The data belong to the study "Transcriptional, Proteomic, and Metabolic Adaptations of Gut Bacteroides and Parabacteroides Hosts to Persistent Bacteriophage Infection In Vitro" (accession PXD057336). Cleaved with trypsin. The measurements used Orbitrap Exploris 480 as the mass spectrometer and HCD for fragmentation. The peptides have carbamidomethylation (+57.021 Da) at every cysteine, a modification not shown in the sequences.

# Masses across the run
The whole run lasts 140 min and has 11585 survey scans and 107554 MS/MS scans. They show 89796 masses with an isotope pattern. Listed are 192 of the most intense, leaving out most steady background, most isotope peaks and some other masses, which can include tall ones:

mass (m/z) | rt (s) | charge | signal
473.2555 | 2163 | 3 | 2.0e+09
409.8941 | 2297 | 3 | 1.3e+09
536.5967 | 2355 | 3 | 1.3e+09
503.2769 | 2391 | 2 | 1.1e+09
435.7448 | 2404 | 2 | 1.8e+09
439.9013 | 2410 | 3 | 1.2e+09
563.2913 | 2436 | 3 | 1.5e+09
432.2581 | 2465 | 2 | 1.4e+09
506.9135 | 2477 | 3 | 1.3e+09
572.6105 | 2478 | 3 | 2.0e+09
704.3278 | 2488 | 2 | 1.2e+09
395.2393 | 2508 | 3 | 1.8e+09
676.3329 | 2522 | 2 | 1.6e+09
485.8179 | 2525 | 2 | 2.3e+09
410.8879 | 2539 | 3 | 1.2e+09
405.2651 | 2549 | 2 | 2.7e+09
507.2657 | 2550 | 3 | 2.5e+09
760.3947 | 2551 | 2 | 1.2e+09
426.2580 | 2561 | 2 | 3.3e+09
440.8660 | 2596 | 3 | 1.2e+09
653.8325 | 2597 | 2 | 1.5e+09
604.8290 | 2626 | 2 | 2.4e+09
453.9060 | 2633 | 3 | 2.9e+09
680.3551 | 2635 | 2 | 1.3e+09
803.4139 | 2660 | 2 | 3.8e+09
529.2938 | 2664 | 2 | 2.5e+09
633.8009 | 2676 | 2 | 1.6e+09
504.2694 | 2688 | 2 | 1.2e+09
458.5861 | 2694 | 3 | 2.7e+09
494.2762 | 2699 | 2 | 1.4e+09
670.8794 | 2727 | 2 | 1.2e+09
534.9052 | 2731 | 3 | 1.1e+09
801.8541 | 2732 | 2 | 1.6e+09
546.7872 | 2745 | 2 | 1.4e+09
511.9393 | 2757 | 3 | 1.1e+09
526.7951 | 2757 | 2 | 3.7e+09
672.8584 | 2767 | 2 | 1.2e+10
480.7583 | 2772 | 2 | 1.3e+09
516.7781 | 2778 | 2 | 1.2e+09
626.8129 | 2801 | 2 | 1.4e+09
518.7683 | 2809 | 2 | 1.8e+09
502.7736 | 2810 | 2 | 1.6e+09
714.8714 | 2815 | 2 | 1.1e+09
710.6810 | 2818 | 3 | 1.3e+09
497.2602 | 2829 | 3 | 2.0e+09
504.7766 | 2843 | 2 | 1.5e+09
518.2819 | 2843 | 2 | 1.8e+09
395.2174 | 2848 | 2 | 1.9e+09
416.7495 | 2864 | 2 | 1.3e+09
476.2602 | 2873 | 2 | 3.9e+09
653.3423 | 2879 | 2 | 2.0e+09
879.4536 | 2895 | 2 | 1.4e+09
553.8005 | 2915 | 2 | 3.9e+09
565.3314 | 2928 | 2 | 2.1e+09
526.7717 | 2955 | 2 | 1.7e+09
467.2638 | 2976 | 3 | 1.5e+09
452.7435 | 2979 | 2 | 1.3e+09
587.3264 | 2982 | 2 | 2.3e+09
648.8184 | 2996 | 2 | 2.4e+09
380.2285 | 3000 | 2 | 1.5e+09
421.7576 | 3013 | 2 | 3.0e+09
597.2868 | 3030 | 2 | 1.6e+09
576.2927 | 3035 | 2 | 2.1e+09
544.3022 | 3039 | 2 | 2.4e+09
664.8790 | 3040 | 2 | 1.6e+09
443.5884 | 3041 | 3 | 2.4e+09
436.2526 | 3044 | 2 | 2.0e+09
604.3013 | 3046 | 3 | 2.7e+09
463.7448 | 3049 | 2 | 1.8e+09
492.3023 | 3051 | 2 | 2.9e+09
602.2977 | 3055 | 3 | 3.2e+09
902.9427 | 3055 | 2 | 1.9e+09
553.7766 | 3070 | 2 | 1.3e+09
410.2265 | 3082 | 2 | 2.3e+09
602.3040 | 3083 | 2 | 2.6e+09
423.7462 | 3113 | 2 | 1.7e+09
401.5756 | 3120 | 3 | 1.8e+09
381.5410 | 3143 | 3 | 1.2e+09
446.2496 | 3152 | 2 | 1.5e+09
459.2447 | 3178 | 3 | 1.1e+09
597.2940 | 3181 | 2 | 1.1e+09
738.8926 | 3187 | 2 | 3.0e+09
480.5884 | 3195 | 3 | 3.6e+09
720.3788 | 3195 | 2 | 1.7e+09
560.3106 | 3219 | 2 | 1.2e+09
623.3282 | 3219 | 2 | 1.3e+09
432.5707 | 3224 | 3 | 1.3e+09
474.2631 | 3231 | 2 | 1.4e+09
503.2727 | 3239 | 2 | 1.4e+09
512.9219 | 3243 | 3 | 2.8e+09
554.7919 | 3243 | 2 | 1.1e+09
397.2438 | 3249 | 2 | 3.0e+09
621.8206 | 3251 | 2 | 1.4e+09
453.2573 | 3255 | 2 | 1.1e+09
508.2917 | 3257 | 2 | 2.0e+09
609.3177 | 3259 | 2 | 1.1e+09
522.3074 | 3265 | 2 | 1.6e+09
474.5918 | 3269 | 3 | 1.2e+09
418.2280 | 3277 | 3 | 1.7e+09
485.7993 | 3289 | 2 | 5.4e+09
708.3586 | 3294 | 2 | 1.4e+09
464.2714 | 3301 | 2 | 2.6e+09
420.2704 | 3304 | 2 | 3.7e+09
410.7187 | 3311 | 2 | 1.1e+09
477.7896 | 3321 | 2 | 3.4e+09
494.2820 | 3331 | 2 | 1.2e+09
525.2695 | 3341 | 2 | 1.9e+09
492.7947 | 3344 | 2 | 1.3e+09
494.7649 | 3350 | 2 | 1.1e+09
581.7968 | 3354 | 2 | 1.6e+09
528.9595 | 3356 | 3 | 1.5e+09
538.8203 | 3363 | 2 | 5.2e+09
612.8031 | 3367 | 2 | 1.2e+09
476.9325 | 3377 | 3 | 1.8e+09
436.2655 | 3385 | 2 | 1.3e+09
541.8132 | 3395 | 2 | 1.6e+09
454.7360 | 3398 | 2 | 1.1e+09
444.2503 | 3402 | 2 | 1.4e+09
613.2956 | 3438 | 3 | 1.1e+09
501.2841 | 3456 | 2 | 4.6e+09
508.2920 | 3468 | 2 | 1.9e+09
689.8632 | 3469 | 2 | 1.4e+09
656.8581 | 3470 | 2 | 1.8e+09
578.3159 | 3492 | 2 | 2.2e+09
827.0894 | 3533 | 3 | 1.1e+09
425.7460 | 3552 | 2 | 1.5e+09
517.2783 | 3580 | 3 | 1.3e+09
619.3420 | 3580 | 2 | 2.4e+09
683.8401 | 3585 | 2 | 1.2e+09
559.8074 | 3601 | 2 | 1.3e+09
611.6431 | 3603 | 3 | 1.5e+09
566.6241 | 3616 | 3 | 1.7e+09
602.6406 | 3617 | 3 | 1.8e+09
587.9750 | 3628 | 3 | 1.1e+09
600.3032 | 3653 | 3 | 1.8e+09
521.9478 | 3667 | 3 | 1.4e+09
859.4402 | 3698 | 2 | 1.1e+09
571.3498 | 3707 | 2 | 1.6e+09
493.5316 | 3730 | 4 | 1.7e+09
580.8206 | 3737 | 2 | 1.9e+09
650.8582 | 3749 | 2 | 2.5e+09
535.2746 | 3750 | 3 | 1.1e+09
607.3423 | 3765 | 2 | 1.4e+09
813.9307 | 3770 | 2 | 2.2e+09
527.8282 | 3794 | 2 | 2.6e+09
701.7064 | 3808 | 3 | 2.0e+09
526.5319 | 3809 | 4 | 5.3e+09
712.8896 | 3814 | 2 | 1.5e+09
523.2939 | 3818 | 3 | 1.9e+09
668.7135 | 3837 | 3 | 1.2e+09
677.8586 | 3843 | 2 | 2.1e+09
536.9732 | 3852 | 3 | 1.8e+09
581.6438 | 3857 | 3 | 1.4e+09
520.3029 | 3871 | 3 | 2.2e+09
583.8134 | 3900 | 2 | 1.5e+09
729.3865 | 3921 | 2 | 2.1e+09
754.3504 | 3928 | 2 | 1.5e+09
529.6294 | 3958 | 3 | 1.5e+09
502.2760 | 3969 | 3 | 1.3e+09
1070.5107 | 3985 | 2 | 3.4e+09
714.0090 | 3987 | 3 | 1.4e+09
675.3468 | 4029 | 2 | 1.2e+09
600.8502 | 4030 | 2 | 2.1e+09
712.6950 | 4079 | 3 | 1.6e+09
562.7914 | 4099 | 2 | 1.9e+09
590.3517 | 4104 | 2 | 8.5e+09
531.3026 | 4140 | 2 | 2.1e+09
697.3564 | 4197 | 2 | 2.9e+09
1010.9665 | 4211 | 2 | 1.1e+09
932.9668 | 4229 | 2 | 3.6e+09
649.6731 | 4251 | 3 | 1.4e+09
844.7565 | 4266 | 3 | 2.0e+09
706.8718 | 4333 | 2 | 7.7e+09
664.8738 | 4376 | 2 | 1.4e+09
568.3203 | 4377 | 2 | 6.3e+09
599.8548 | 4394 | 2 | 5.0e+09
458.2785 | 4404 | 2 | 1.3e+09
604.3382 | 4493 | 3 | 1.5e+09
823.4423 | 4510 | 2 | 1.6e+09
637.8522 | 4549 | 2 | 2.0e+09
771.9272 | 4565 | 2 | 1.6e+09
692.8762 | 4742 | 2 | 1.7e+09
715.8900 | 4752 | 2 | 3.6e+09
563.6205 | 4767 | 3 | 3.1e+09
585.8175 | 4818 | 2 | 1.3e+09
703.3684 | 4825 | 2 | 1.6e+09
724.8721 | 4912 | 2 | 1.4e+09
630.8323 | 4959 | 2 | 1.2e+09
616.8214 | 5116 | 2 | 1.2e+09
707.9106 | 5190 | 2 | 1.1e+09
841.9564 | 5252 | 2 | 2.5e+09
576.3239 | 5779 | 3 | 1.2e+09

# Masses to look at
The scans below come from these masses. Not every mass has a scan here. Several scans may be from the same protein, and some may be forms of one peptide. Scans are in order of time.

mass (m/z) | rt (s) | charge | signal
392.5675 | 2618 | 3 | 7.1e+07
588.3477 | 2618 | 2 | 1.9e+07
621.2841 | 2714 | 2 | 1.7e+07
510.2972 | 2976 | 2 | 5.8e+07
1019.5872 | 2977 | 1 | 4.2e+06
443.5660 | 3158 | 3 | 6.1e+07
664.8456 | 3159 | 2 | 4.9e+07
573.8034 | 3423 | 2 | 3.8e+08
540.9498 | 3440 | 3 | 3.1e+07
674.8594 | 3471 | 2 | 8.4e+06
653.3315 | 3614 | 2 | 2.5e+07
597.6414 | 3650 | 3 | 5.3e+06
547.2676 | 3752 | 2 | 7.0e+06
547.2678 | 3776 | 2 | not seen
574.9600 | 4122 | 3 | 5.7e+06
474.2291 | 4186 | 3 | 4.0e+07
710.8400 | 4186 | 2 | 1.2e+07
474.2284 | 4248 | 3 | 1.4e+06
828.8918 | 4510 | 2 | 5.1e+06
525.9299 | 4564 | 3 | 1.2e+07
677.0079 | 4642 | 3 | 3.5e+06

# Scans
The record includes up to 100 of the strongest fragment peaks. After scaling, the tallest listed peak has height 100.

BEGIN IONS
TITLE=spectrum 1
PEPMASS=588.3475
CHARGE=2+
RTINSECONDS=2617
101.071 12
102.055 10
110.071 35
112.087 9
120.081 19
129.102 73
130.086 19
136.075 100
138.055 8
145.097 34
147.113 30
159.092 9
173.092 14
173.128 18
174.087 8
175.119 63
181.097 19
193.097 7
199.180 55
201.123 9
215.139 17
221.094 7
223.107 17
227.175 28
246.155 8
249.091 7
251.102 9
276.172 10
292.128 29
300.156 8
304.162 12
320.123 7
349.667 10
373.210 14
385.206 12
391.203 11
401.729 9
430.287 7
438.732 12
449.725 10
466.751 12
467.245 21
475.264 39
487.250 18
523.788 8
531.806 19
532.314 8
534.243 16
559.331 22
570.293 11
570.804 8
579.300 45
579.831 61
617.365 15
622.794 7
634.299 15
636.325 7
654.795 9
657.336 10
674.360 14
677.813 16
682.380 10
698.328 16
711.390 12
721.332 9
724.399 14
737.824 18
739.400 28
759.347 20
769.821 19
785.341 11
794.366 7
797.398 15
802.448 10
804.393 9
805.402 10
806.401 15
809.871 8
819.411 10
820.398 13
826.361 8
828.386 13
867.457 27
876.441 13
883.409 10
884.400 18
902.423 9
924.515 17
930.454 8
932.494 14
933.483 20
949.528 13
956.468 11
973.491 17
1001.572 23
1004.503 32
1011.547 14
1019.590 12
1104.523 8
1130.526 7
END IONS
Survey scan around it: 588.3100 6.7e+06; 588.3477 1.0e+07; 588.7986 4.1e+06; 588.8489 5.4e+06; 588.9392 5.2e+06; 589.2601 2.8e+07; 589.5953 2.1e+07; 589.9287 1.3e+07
Ranking:
1. LLFKDEVRR, probability 99%
Source protein: GMP synthase [glutamine-hydrolyzing] (guaA, A0A414LBZ7, Bacteroides intestinalis) (or a close relative)
Matched peaks: 175.119 = y1; 430.287 = y3; 559.331 = y4; 674.360 = y5; 802.448 = y6; 401.729 = y6++; 949.528 = y7; 475.264 = y7++; 531.806 = y8++; 227.175 = b2; 617.365 = b5; 1001.572 = b8; 657.336 = y5-NH3; 932.494 = y7-NH3; 466.751 = y7-NH3++; 199.180 = a2; 579.831 = parent-NH3++; 102.055 = E immonium; 112.087 = R-NH3 immonium; 120.081 = F immonium
Apparently also in the isolation window: YSSLTLHPEK (2+), giving 147.113 = y1; 251.102 = b2; 373.210 = y3; 724.399 = y6; 924.515 = y8; 1011.547 = y9

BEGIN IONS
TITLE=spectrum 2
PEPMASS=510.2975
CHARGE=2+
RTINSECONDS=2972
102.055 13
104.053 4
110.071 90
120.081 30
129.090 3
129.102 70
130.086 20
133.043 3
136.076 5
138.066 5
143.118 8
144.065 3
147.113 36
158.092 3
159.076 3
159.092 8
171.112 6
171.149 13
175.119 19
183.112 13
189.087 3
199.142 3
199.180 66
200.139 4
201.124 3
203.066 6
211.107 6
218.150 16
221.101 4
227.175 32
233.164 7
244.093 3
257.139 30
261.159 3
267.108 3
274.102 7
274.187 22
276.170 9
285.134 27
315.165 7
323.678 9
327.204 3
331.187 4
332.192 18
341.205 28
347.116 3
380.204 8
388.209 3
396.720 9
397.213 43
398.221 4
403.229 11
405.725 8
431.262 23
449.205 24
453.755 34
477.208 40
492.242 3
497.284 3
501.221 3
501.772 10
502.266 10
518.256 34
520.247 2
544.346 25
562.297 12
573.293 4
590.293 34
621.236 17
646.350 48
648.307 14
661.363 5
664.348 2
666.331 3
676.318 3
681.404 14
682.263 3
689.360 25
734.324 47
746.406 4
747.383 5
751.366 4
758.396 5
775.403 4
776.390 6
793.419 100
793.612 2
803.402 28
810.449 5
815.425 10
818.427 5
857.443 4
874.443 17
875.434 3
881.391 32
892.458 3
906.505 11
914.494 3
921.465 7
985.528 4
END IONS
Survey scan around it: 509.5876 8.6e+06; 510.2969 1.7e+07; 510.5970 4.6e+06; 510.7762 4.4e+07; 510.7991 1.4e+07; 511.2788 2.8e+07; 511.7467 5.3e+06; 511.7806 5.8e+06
Against scan 1, this peptide measures about 156.10 Da lighter. Shared peaks include that scan's b2 and y1. Moved by the same mass, divided by the ion's charge: scan 1's y3 to 274.187 (y2 here), y4 to 403.229 (y3 here), y5 to 518.256 (y4 here), y6 to 646.350 (y5 here), y6++ to 323.678 (y5++ here).
Ranking:
1. LLFKDEVR, probability 99%
Source protein: GMP synthase [glutamine-hydrolyzing] (guaA, A0A414LBZ7, Bacteroides intestinalis) (or a close relative)
Matched peaks: 175.119 = y1; 274.187 = y2; 403.229 = y3; 518.256 = y4; 646.350 = y5; 323.678 = y5++; 793.419 = y6; 397.213 = y6++; 906.505 = y7; 453.755 = y7++; 227.175 = b2; 746.406 = b6; 158.092 = y1-NH3; 315.165 = y5-NH3++; 775.403 = y6-H2O; 776.390 = y6-NH3; 388.209 = y6-H2O++; 199.180 = a2; 102.055 = E immonium; 120.081 = F immonium

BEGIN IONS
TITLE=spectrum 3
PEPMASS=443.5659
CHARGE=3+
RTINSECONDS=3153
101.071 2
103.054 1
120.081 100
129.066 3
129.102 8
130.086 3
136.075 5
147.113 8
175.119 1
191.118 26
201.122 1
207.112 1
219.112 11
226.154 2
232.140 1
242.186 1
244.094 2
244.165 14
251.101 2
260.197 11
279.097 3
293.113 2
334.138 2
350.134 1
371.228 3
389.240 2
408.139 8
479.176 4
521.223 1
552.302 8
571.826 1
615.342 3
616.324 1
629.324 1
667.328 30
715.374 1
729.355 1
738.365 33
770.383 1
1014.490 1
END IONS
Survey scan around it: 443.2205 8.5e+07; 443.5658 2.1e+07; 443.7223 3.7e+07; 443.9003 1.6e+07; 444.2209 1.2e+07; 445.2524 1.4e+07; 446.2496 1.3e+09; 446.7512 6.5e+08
Ranking:
1. AGDIEKVWADPK, probability 90%
Source protein: UDP-glucose 4-epimerase (lnpD, A0A6N2SJ50, Bacteroides intestinalis)
Matched peaks: 147.113 = y1; 244.165 = y2; 715.374 = y6; 629.324 = y11++; 129.066 = b2; 244.094 = b3; 129.102 = y1-H2O; 130.086 = y1-NH3; 226.154 = y2-H2O; 101.071 = a2
Apparently also in the isolation window: FADYELK (2+), giving 219.112 = b2; 260.197 = y2; 334.138 = b3; 389.240 = y3; 552.302 = y4; 667.328 = y5; 738.365 = y6

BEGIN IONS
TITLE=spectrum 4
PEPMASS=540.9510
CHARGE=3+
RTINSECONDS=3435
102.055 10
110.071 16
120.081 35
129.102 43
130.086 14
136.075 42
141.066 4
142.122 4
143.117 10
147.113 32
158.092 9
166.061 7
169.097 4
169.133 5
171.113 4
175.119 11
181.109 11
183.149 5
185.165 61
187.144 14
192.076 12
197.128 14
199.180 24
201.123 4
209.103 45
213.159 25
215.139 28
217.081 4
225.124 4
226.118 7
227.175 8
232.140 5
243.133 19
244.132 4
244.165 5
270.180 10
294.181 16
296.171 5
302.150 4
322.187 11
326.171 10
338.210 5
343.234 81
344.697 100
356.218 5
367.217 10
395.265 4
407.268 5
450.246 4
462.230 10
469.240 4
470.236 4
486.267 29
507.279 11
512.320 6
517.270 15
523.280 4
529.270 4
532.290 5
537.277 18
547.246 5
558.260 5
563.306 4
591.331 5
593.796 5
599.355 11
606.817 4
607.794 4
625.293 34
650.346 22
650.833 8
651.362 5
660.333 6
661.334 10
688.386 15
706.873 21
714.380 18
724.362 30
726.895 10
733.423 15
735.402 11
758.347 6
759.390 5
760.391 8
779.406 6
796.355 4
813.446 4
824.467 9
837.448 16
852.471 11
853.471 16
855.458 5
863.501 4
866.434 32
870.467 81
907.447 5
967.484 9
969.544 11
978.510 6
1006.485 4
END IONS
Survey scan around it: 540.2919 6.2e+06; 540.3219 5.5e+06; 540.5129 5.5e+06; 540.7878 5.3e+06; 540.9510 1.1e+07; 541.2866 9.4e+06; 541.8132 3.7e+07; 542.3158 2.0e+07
Ranking:
1. AHLSSFDKDNVLFK, probability 99%
Source protein: GMP synthase [glutamine-hydrolyzing] (guaA, A0A414LBZ7, Bacteroides intestinalis)
Matched peaks: 147.113 = y1; 294.181 = y2; 407.268 = y3; 735.402 = y6; 863.501 = y7; 563.306 = y9++; 606.817 = y10++; 706.873 = y12++; 517.270 = y13+++; 209.103 = b2; 322.187 = b3; 758.347 = b7; 558.260 = b10++; 607.794 = b11++; 129.102 = y1-H2O; 130.086 = y1-NH3; 181.109 = a2; 110.071 = H immonium; 120.081 = F immonium
Apparently also in the isolation window: ELIVYTEGR (2+), giving 175.119 = y1; 232.140 = y2; 243.133 = b2; 356.218 = b3; 462.230 = y4; 625.293 = y5; 724.362 = y6; 837.448 = y7

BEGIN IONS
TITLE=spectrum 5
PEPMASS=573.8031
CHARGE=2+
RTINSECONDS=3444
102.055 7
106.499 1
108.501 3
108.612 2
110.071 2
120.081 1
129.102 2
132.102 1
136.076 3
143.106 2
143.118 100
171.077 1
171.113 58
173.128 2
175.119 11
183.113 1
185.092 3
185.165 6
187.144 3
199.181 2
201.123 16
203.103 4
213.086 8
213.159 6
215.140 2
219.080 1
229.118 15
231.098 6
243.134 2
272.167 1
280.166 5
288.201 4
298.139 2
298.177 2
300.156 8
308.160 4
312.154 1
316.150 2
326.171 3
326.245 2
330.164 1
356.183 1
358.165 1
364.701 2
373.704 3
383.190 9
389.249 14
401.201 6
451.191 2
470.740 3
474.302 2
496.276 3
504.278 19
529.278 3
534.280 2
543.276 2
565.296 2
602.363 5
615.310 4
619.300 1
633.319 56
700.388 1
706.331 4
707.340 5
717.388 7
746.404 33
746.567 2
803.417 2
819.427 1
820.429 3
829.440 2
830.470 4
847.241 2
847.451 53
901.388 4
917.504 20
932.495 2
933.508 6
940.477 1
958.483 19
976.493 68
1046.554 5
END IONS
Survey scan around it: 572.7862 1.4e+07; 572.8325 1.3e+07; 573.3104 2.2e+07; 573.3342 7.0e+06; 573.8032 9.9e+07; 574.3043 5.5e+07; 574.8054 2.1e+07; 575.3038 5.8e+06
Ranking:
1. AVETIEDTLR, probability 75%
2. AVETLEDTLR, probability 20%
Source protein: UDP-glucose 4-epimerase (lnpD, A0A6N2SJ50, Bacteroides intestinalis)
Matched peaks for the leading candidate: 175.119 = y1; 288.201 = y2; 389.249 = y3; 504.278 = y4; 633.319 = y5; 746.404 = y6; 373.704 = y6++; 847.451 = y7; 976.493 = y8; 171.113 = b2; 300.156 = b3; 401.201 = b4; 615.310 = y5-H2O; 308.160 = y5-H2O++; 364.701 = y6-H2O++; 829.440 = y7-H2O; 958.483 = y8-H2O; 529.278 = y9-H2O++; 383.190 = b4-H2O; 496.276 = b5-H2O; 143.118 = a2; 187.144 = int(TI-CO); 201.123 = int(VE-CO); 203.103 = int(ET-CO); 213.086 = int(ET-H2O); 215.140 = int(TI); 229.118 = int(VE); 231.098 = int(ET); 243.134 = int(IE); 312.154 = int(VET-H2O); 330.164 = int(VET); 102.055 = E immonium

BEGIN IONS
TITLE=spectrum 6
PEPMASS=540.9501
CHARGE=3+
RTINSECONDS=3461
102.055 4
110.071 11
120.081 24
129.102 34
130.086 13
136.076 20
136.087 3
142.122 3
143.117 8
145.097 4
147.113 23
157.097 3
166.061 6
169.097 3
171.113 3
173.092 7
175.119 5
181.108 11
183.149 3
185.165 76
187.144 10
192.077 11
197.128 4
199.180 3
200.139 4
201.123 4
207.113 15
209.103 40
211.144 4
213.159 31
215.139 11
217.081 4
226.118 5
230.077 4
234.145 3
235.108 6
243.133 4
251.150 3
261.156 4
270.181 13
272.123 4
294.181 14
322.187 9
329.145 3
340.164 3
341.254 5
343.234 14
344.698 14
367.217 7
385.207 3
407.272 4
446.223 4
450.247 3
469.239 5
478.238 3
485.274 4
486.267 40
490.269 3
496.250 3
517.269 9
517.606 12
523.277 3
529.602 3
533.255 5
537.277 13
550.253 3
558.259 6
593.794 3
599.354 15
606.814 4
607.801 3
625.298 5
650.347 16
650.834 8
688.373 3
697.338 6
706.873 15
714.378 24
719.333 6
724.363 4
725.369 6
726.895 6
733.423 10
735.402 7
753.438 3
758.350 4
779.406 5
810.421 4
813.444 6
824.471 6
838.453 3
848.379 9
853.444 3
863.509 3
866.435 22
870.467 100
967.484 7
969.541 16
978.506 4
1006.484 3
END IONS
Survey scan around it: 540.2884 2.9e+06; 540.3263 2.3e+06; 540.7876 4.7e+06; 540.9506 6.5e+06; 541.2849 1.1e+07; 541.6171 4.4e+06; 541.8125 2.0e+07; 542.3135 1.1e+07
The same precursor as scan 4 and at about the same time. Shared peaks include scan 4's b7, b10++, y1, y2, y6, y10++, y12++ and y13+++.
Ranking:
1. AHLSSFDKDNVLFK, probability 99%
Source protein: GMP synthase [glutamine-hydrolyzing] (guaA, A0A414LBZ7, Bacteroides intestinalis)
Matched peaks: 147.113 = y1; 294.181 = y2; 735.402 = y6; 606.814 = y10++; 706.873 = y12++; 517.269 = y13+++; 209.103 = b2; 322.187 = b3; 496.250 = b5; 758.350 = b7; 558.259 = b10++; 129.102 = y1-H2O; 130.086 = y1-NH3; 478.238 = b5-H2O; 181.108 = a2; 329.145 = int(DNV); 110.071 = H immonium; 120.081 = F immonium; 517.606 = y13+++ 13C
Apparently also in the isolation window: IVGVDLPQNK (2+), giving 213.159 = b2; 261.156 = y2; 270.181 = b3; 486.267 = y4; 599.354 = y5; 714.378 = y6; 813.444 = y7; 870.467 = y8; 969.541 = y9

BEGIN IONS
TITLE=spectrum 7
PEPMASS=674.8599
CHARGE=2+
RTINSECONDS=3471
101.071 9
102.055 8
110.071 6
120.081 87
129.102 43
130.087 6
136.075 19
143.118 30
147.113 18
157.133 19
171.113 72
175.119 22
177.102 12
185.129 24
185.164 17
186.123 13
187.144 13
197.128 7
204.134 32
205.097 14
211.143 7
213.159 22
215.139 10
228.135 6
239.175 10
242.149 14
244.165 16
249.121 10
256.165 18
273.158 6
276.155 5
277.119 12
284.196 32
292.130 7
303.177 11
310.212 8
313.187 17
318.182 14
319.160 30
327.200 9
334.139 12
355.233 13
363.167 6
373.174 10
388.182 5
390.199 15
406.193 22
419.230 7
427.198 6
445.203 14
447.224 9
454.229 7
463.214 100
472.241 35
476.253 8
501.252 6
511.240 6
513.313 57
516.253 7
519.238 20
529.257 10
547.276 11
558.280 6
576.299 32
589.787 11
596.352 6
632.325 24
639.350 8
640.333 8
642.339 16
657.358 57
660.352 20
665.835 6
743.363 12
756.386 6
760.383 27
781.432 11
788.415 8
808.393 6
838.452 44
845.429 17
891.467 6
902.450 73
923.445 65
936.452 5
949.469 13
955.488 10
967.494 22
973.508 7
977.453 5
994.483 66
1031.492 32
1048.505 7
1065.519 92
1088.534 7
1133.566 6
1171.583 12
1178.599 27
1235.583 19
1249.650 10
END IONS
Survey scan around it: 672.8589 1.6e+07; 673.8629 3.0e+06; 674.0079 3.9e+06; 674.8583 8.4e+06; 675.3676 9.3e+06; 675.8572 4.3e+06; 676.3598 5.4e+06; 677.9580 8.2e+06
Ranking:
1. VAIAAYQIENEK, probability 99%
Source protein: GMP synthase [glutamine-hydrolyzing] (guaA, A0A414LBZ7, Bacteroides intestinalis)
Matched peaks: 147.113 = y1; 276.155 = y2; 390.199 = y3; 519.238 = y4; 632.325 = y5; 760.383 = y6; 923.445 = y7; 994.483 = y8; 1065.519 = y9; 1178.599 = y10; 1249.650 = y11; 171.113 = b2; 284.196 = b3; 355.233 = b4; 129.102 = y1-H2O; 130.087 = y1-NH3; 373.174 = y3-NH3; 743.363 = y6-NH3; 977.453 = y8-NH3; 143.118 = a2; 256.165 = int(AIA); 327.200 = int(AIAA); 363.167 = int(AYQ); 419.230 = int(IAAY); 476.253 = int(AYQI); 101.071 = Q immonium; 102.055 = E immonium; 136.075 = Y immonium
Apparently also in the isolation window: IGFEGGQM(+15.99)PIQR (2+), giving 175.119 = y1; 303.177 = y2; 318.182 = b3; 447.224 = b4; 513.313 = y4; 660.352 = y5; 845.429 = y7; 902.450 = y8; 1031.492 = y9; 1235.583 = y11

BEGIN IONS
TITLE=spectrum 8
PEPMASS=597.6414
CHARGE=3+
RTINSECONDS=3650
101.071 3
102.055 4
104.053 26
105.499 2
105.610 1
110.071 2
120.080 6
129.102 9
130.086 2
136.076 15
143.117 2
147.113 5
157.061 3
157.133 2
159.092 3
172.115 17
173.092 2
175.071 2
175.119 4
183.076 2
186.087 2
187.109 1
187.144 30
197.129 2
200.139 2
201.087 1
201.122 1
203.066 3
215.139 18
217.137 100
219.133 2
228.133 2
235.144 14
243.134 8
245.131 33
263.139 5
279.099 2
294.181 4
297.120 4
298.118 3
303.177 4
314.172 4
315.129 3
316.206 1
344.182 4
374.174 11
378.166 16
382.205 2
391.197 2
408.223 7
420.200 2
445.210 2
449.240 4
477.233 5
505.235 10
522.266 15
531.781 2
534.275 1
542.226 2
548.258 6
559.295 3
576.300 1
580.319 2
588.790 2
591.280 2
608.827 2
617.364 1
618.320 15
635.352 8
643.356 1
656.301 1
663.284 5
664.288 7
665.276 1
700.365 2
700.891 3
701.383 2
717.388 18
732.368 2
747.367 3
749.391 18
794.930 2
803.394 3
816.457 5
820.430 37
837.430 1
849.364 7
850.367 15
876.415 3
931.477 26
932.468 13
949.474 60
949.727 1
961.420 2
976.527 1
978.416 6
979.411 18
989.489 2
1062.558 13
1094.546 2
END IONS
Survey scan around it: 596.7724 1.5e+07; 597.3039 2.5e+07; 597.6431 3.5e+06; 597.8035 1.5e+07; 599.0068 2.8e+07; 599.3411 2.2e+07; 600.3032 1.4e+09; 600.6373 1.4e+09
Ranking:
1. SDSTALVKLEGVDTAER, probability 90%
Source protein: Ribosome maturation factor RimM (rimM, A0A412YD55, Bacteroides intestinalis)
Matched peaks: 175.119 = y1; 591.280 = y5; 747.367 = y7; 876.415 = y8; 989.489 = y9; 559.295 = y10++; 608.827 = y11++; 700.891 = y13++; 794.930 = y15++; 203.066 = b2; 175.071 = a2; 102.055 = E immonium
Apparently also in the isolation window: VYDVVISDGAR (2+), giving 263.139 = b2; 303.177 = y3; 378.166 = b3; 477.233 = b4; 505.235 = y5; 576.300 = b5; 618.320 = y6; 717.388 = y7; 816.457 = y8; 1094.546 = y10

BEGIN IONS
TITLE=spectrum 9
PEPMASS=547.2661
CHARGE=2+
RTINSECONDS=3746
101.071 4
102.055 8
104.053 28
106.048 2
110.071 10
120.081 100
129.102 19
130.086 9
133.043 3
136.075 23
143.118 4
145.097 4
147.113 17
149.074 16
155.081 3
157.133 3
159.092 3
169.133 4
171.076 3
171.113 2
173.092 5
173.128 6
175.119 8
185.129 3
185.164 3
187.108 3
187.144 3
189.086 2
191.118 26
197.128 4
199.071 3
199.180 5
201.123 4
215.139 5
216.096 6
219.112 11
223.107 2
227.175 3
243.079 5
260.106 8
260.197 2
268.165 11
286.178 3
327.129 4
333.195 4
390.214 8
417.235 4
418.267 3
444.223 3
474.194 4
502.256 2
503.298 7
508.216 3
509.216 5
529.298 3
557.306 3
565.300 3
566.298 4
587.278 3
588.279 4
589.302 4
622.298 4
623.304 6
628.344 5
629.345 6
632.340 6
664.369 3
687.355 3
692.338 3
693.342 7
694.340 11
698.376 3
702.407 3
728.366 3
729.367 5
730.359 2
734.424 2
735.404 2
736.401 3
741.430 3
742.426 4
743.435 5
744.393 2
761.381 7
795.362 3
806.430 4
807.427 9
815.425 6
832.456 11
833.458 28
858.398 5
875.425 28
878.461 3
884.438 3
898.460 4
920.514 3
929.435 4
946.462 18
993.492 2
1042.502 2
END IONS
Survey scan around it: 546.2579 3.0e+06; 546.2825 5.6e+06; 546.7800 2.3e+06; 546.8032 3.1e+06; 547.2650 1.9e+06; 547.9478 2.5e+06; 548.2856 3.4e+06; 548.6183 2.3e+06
Ranking:
1. FANEELGWK, probability 99%
Source protein: UDP-glucose 4-epimerase (lnpD, A0A6N2SJ50, Bacteroides intestinalis)
Matched peaks: 147.113 = y1; 333.195 = y2; 390.214 = y3; 503.298 = y4; 632.340 = y5; 761.381 = y6; 875.425 = y7; 946.462 = y8; 219.112 = b2; 129.102 = y1-H2O; 130.086 = y1-NH3; 858.398 = y7-NH3; 929.435 = y8-NH3; 191.118 = a2; 102.055 = E immonium; 120.081 = F immonium; 159.092 = W immonium
Apparently also in the isolation window: TNVLTASAGEAIMAHR (3+), giving 175.119 = y1; 216.096 = b2; 529.298 = b5; 698.376 = y6; 815.425 = b9; 884.438 = y8; 1042.502 = y10

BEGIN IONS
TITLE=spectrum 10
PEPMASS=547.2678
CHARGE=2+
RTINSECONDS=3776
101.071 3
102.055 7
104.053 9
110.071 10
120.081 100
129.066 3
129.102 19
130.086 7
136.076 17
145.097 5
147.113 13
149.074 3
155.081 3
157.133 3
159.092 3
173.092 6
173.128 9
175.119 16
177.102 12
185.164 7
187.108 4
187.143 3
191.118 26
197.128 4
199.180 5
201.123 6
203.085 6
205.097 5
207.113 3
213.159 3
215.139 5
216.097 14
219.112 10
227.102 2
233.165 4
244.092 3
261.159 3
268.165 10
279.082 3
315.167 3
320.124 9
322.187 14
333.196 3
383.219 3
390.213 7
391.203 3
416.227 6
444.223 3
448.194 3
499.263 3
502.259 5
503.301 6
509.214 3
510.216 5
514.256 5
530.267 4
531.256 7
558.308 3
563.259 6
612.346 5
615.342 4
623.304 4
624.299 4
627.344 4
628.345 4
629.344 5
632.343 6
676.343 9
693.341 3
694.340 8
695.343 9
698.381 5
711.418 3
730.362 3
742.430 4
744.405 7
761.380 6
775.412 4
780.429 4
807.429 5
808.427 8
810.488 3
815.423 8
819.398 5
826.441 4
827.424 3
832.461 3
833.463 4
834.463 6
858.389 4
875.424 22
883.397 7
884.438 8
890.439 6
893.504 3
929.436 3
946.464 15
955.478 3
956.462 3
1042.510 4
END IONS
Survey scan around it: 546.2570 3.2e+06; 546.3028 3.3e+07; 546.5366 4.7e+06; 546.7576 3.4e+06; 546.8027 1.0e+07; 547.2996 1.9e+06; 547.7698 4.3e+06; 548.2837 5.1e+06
Same precursor as scan 9. The peaks in common include that scan's y1, y2, y3, y4, y5, y6, y7 and y8.
Ranking:
1. FANEELGWK, probability 99%
Source protein: UDP-glucose 4-epimerase (lnpD, A0A6N2SJ50, Bacteroides intestinalis)
Matched peaks: 147.113 = y1; 333.196 = y2; 390.213 = y3; 503.301 = y4; 632.343 = y5; 761.380 = y6; 875.424 = y7; 946.464 = y8; 219.112 = b2; 129.102 = y1-H2O; 130.086 = y1-NH3; 929.436 = y8-NH3; 191.118 = a2; 102.055 = E immonium; 120.081 = F immonium; 159.092 = W immonium
Apparently also in the isolation window: TNVLTASAGEAIMAHR (3+), giving 175.119 = y1; 216.097 = b2; 315.167 = b3; 514.256 = y4; 698.381 = y6; 815.423 = b9; 827.424 = y7; 884.438 = y8; 955.478 = y9; 1042.510 = y10

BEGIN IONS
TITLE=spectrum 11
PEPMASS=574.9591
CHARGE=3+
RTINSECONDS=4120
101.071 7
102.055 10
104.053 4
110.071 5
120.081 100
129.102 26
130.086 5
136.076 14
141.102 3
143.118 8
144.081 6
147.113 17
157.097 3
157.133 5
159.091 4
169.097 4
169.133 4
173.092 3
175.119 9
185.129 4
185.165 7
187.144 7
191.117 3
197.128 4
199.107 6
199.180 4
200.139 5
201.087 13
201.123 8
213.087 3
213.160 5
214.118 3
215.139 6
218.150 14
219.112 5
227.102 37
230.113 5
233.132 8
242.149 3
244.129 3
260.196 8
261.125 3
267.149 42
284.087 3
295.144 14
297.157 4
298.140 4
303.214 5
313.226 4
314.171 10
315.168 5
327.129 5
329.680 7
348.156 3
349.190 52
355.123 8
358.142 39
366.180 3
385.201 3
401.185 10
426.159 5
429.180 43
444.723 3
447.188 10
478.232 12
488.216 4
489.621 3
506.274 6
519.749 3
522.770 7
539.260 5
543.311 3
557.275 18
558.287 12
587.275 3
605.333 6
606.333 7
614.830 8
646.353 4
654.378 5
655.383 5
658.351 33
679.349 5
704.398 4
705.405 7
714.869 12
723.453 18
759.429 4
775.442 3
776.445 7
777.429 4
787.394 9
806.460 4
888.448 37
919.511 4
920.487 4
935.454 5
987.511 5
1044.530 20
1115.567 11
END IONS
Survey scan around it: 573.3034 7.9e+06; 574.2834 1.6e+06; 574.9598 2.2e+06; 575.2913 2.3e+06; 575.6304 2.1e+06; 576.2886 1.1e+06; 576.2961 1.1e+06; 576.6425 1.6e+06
Ranking:
1. FFAELAGVTEPEEKR, probability 99%
Source protein: GMP synthase [glutamine-hydrolyzing] (guaA, A0A414LBZ7, Bacteroides intestinalis)
Matched peaks: 175.119 = y1; 303.214 = y2; 658.351 = y5; 329.680 = y5++; 787.394 = y6; 888.448 = y7; 444.723 = y7++; 987.511 = y8; 1044.530 = y9; 522.770 = y9++; 1115.567 = y10; 558.287 = y10++; 614.830 = y11++; 714.869 = y13++; 295.144 = b2; 366.180 = b3; 679.349 = b6; 267.149 = a2; 242.149 = int(LAG); 314.171 = int(AEL); 348.156 = int(FAE); 102.055 = E immonium; 120.081 = F immonium

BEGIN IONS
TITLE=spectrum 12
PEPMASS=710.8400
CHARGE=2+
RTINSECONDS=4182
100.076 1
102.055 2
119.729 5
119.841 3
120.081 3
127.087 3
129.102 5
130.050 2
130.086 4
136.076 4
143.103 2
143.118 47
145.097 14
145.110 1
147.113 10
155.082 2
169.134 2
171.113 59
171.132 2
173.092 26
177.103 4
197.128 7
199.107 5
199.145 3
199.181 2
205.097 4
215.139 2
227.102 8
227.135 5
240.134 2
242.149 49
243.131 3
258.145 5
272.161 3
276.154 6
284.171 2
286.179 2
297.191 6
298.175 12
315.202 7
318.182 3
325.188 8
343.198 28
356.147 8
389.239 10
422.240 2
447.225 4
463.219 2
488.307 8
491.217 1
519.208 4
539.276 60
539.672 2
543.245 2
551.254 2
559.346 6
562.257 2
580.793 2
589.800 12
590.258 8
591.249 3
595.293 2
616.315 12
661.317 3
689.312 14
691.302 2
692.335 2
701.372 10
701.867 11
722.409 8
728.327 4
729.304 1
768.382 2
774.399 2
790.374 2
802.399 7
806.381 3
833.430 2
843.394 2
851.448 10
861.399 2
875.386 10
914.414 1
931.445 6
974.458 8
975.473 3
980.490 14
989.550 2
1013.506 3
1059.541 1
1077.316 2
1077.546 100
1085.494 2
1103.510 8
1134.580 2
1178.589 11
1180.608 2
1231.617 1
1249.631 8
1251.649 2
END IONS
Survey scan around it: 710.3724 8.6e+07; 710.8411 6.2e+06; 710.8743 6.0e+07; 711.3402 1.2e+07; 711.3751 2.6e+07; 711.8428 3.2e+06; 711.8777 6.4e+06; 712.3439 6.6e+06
Ranking:
1. GFIEVFDEEAHK, probability 90%
Source protein: GMP synthase [glutamine-hydrolyzing] (guaA, A0A414LBZ7, Bacteroides intestinalis)
Matched peaks: 147.113 = y1; 284.171 = y2; 728.327 = y6; 875.386 = y7; 974.458 = y8; 1103.510 = y9; 205.097 = b2; 318.182 = b3; 447.225 = b4; 129.102 = y1-H2O; 130.086 = y1-NH3; 356.147 = y6-NH3++; 1085.494 = y9-H2O; 543.245 = y9-H2O++; 790.374 = b7-H2O; 177.103 = a2; 102.055 = E immonium; 120.081 = F immonium
Apparently also in the isolation window: GLATPEEYAVLEK (2+), giving 171.113 = b2; 242.149 = b3; 276.154 = y2; 343.198 = b4; 389.239 = y3; 488.307 = y4; 559.346 = y5; 722.409 = y6; 851.448 = y7; 861.399 = b8; 980.490 = y8; 1077.546 = y9; 1178.589 = y10; 1249.631 = y11

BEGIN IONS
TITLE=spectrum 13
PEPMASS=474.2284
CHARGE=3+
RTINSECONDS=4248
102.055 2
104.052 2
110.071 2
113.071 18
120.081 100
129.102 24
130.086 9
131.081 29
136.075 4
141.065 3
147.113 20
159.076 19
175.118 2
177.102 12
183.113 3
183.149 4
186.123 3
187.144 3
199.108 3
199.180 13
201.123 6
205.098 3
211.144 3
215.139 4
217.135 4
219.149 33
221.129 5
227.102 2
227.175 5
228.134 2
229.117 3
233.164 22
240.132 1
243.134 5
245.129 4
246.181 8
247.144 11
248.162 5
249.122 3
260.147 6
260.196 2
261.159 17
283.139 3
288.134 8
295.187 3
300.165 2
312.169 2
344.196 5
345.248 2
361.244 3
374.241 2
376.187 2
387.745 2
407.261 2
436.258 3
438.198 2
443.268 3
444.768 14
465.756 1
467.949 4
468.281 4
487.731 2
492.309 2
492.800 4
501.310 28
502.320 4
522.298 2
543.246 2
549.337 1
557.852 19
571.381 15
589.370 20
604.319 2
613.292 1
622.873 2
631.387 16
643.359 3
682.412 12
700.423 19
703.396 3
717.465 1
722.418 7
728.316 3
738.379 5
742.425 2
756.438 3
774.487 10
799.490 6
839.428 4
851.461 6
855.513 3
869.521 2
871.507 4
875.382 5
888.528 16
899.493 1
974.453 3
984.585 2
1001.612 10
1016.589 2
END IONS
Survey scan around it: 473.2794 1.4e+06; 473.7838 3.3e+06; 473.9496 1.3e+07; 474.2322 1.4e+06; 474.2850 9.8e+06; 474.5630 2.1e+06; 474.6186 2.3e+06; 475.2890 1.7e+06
Same neutral mass as scan 12, at another charge. The peaks in common include scan 12's b2, y1, y6, y7 and y8.
Ranking:
1. GFIEVFDEEAHK, probability 99%
Source protein: GMP synthase [glutamine-hydrolyzing] (guaA, A0A414LBZ7, Bacteroides intestinalis)
Matched peaks: 147.113 = y1; 613.292 = y5; 728.316 = y6; 875.382 = y7; 438.198 = y7++; 974.453 = y8; 487.731 = y8++; 205.098 = b2; 129.102 = y1-H2O; 130.086 = y1-NH3; 543.246 = y9-H2O++; 300.165 = b3-H2O; 177.102 = a2; 376.187 = int(EVF); 102.055 = E immonium; 110.071 = H immonium; 120.081 = F immonium
Apparently also in the isolation window: GTFLLNGKPFVVK (3+), giving 159.076 = b2; 246.181 = y2; 345.248 = y3; 589.370 = y5; 717.465 = y6; 774.487 = y7; 888.528 = y8; 1001.612 = y9

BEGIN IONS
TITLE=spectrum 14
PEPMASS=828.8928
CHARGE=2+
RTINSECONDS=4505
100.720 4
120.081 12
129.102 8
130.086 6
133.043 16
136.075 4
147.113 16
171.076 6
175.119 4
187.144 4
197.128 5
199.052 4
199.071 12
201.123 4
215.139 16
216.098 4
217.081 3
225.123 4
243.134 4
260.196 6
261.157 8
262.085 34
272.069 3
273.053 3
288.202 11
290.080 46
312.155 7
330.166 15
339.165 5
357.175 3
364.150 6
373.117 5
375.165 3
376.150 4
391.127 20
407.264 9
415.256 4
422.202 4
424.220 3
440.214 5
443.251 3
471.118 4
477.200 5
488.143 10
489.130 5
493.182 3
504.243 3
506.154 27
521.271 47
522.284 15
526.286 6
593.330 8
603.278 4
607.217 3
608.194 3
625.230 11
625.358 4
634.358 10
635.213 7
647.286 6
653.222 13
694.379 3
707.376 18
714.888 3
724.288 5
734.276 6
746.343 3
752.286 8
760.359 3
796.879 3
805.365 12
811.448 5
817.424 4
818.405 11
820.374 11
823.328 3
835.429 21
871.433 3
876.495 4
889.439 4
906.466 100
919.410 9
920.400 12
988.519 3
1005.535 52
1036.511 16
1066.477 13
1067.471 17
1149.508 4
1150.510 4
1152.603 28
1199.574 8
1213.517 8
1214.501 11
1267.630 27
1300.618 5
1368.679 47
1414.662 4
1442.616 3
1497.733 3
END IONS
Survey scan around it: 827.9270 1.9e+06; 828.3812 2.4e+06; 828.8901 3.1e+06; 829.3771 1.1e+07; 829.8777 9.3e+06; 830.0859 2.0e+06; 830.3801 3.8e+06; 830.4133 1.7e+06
Ranking:
1. ELNTYCEILPYNK, probability 90%
Source protein: GMP synthase [glutamine-hydrolyzing] (guaA, A0A414LBZ7, Bacteroides intestinalis)
Matched peaks: 147.113 = y1; 261.157 = y2; 424.220 = y3; 521.271 = y4; 634.358 = y5; 876.495 = y7; 1036.511 = y8; 1199.574 = y9; 1300.618 = y10; 1414.662 = y11; 243.134 = b2; 357.175 = b3; 129.102 = y1-H2O; 130.086 = y1-NH3; 504.243 = y4-NH3; 225.123 = b2-H2O; 339.165 = b3-H2O; 440.214 = b4-H2O; 603.278 = b5-H2O; 215.139 = a2; 820.374 = parent-NH3++; 133.043 = C(cam) immonium; 136.075 = Y immonium
Apparently also in the isolation window: CETDFVAQNADFIK (2+), giving 260.196 = y2; 290.080 = b2; 391.127 = b3; 407.264 = y3; 506.154 = b4; 593.330 = y5; 653.222 = b5; 752.286 = b6; 823.328 = b7; 835.429 = y7; 906.466 = y8; 1005.535 = y9; 1152.603 = y10; 1267.630 = y11; 1368.679 = y12

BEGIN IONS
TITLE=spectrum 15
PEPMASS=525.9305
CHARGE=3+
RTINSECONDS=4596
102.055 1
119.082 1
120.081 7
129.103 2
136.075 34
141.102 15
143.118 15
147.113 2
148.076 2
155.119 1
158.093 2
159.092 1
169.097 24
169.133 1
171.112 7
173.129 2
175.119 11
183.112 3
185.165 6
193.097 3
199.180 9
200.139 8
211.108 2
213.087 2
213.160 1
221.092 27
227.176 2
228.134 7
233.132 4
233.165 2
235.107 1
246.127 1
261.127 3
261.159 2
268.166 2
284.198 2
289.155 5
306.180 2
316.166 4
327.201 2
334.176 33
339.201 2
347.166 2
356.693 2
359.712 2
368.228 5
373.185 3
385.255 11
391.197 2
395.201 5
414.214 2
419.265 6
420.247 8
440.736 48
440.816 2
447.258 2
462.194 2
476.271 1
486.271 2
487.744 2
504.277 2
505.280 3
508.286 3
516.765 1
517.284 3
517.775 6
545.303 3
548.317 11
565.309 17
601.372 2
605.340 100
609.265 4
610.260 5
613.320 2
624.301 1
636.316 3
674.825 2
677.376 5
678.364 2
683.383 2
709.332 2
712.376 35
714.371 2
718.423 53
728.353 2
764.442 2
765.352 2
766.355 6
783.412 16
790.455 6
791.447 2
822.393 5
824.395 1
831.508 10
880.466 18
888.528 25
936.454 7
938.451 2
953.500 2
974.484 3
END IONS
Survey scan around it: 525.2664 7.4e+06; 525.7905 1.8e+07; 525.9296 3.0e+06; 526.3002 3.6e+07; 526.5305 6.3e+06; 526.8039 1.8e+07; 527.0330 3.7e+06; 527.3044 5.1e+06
Ranking:
1. NLTCIFVDHGMLR, probability 90%
Source protein: GMP synthase [glutamine-hydrolyzing] (guaA, A0A414LBZ7, Bacteroides intestinalis)
Matched peaks: 175.119 = y1; 476.271 = y4; 613.320 = y5; 728.353 = y6; 414.214 = y7++; 974.484 = y8; 487.744 = y8++; 624.301 = y10++; 674.825 = y11++; 228.134 = b2; 158.093 = y1-NH3; 211.108 = b2-NH3; 200.139 = a2; 120.081 = F immonium
Apparently also in the isolation window: GLPAFGIYGR (2+), giving 171.112 = b2; 268.166 = b3; 339.201 = b4; 395.201 = y3; 486.271 = b5; 508.286 = y4; 565.309 = y5; 712.376 = y6; 783.412 = y7; 880.466 = y8

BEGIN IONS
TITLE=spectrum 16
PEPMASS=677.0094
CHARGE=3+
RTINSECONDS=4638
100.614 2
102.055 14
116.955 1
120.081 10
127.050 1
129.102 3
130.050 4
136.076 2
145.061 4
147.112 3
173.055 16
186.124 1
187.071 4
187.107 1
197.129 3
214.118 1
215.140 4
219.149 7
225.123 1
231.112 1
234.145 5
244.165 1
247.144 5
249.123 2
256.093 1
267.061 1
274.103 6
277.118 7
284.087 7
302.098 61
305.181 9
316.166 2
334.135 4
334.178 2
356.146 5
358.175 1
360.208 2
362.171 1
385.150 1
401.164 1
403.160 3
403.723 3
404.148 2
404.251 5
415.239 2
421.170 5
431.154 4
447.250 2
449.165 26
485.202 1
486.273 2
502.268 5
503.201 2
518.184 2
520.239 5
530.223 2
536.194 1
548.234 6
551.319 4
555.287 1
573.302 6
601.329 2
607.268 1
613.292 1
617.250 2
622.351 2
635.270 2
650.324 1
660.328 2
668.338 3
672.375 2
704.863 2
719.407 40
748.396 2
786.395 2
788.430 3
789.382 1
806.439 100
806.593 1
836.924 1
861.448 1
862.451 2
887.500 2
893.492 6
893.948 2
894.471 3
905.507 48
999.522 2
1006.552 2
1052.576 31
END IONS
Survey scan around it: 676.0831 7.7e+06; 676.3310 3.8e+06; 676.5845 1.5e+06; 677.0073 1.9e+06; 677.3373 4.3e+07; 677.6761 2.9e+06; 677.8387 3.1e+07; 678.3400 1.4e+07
Ranking:
1. ELNTYCEILPYNKFPK, probability 90%
Source protein: GMP synthase [glutamine-hydrolyzing] (guaA, A0A414LBZ7, Bacteroides intestinalis)
Matched peaks: 147.112 = y1; 244.165 = y2; 893.492 = y7; 447.250 = y7++; 704.863 = y11++; 786.395 = y12++; 836.924 = y13++; 893.948 = y14++; 129.102 = y1-H2O; 225.123 = b2-H2O; 102.055 = a1; 215.140 = a2; 120.081 = F immonium; 136.076 = Y immonium
Apparently also in the isolation window: DGEFVSPAFVASK (2+), giving 173.055 = b2; 234.145 = y2; 302.098 = b3; 305.181 = y3; 404.251 = y4; 449.165 = b4; 548.234 = b5; 551.319 = y5; 622.351 = y6; 635.270 = b6; 719.407 = y7; 806.439 = y8; 905.507 = y9; 1052.576 = y10

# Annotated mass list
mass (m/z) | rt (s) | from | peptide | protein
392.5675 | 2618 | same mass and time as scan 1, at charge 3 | LLFKDEVRR | guaA (or a close relative)
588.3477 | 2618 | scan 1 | LLFKDEVRR | guaA (or a close relative)
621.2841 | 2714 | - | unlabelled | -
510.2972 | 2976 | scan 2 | LLFKDEVR | guaA (or a close relative)
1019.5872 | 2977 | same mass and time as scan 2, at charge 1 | LLFKDEVR | guaA (or a close relative)
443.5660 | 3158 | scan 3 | AGDIEKVWADPK | lnpD
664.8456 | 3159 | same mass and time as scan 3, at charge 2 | AGDIEKVWADPK | lnpD
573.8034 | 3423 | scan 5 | AVETIEDTLR (I or L uncertain) | lnpD
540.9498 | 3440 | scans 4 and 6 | AHLSSFDKDNVLFK | guaA
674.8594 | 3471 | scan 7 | VAIAAYQIENEK | guaA
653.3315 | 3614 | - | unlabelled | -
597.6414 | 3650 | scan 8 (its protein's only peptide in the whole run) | SDSTALVKLEGVDTAER | rimM (rests on one peptide)
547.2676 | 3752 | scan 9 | FANEELGWK | lnpD
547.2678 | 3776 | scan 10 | FANEELGWK | lnpD
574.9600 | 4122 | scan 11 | FFAELAGVTEPEEKR | guaA
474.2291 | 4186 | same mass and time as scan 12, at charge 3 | GFIEVFDEEAHK | guaA
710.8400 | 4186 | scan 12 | GFIEVFDEEAHK | guaA
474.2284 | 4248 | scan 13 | GFIEVFDEEAHK | guaA
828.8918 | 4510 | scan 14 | ELNTYCEILPYNK | guaA
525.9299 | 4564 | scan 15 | NLTCIFVDHGMLR | guaA
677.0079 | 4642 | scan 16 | ELNTYCEILPYNKFPK | guaA

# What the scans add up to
- Scans 1, 2, 4, 6, 7, 11, 12, 13, 14, 15 and 16: 9 peptides of GMP synthase [glutamine-hydrolyzing] (guaA, A0A414LBZ7, Bacteroides intestinalis). These scans cover residues 24-39, 104-117, 149-160, 240-252, 279-293, 299-310 and 360-368 of its 517 residues. 2 of the peptides could also come from a close relative.
- Scans 3, 5, 9 and 10: 3 peptides of UDP-glucose 4-epimerase (lnpD, A0A6N2SJ50, Bacteroides intestinalis). These scans cover residues 308-338 of its 353 residues.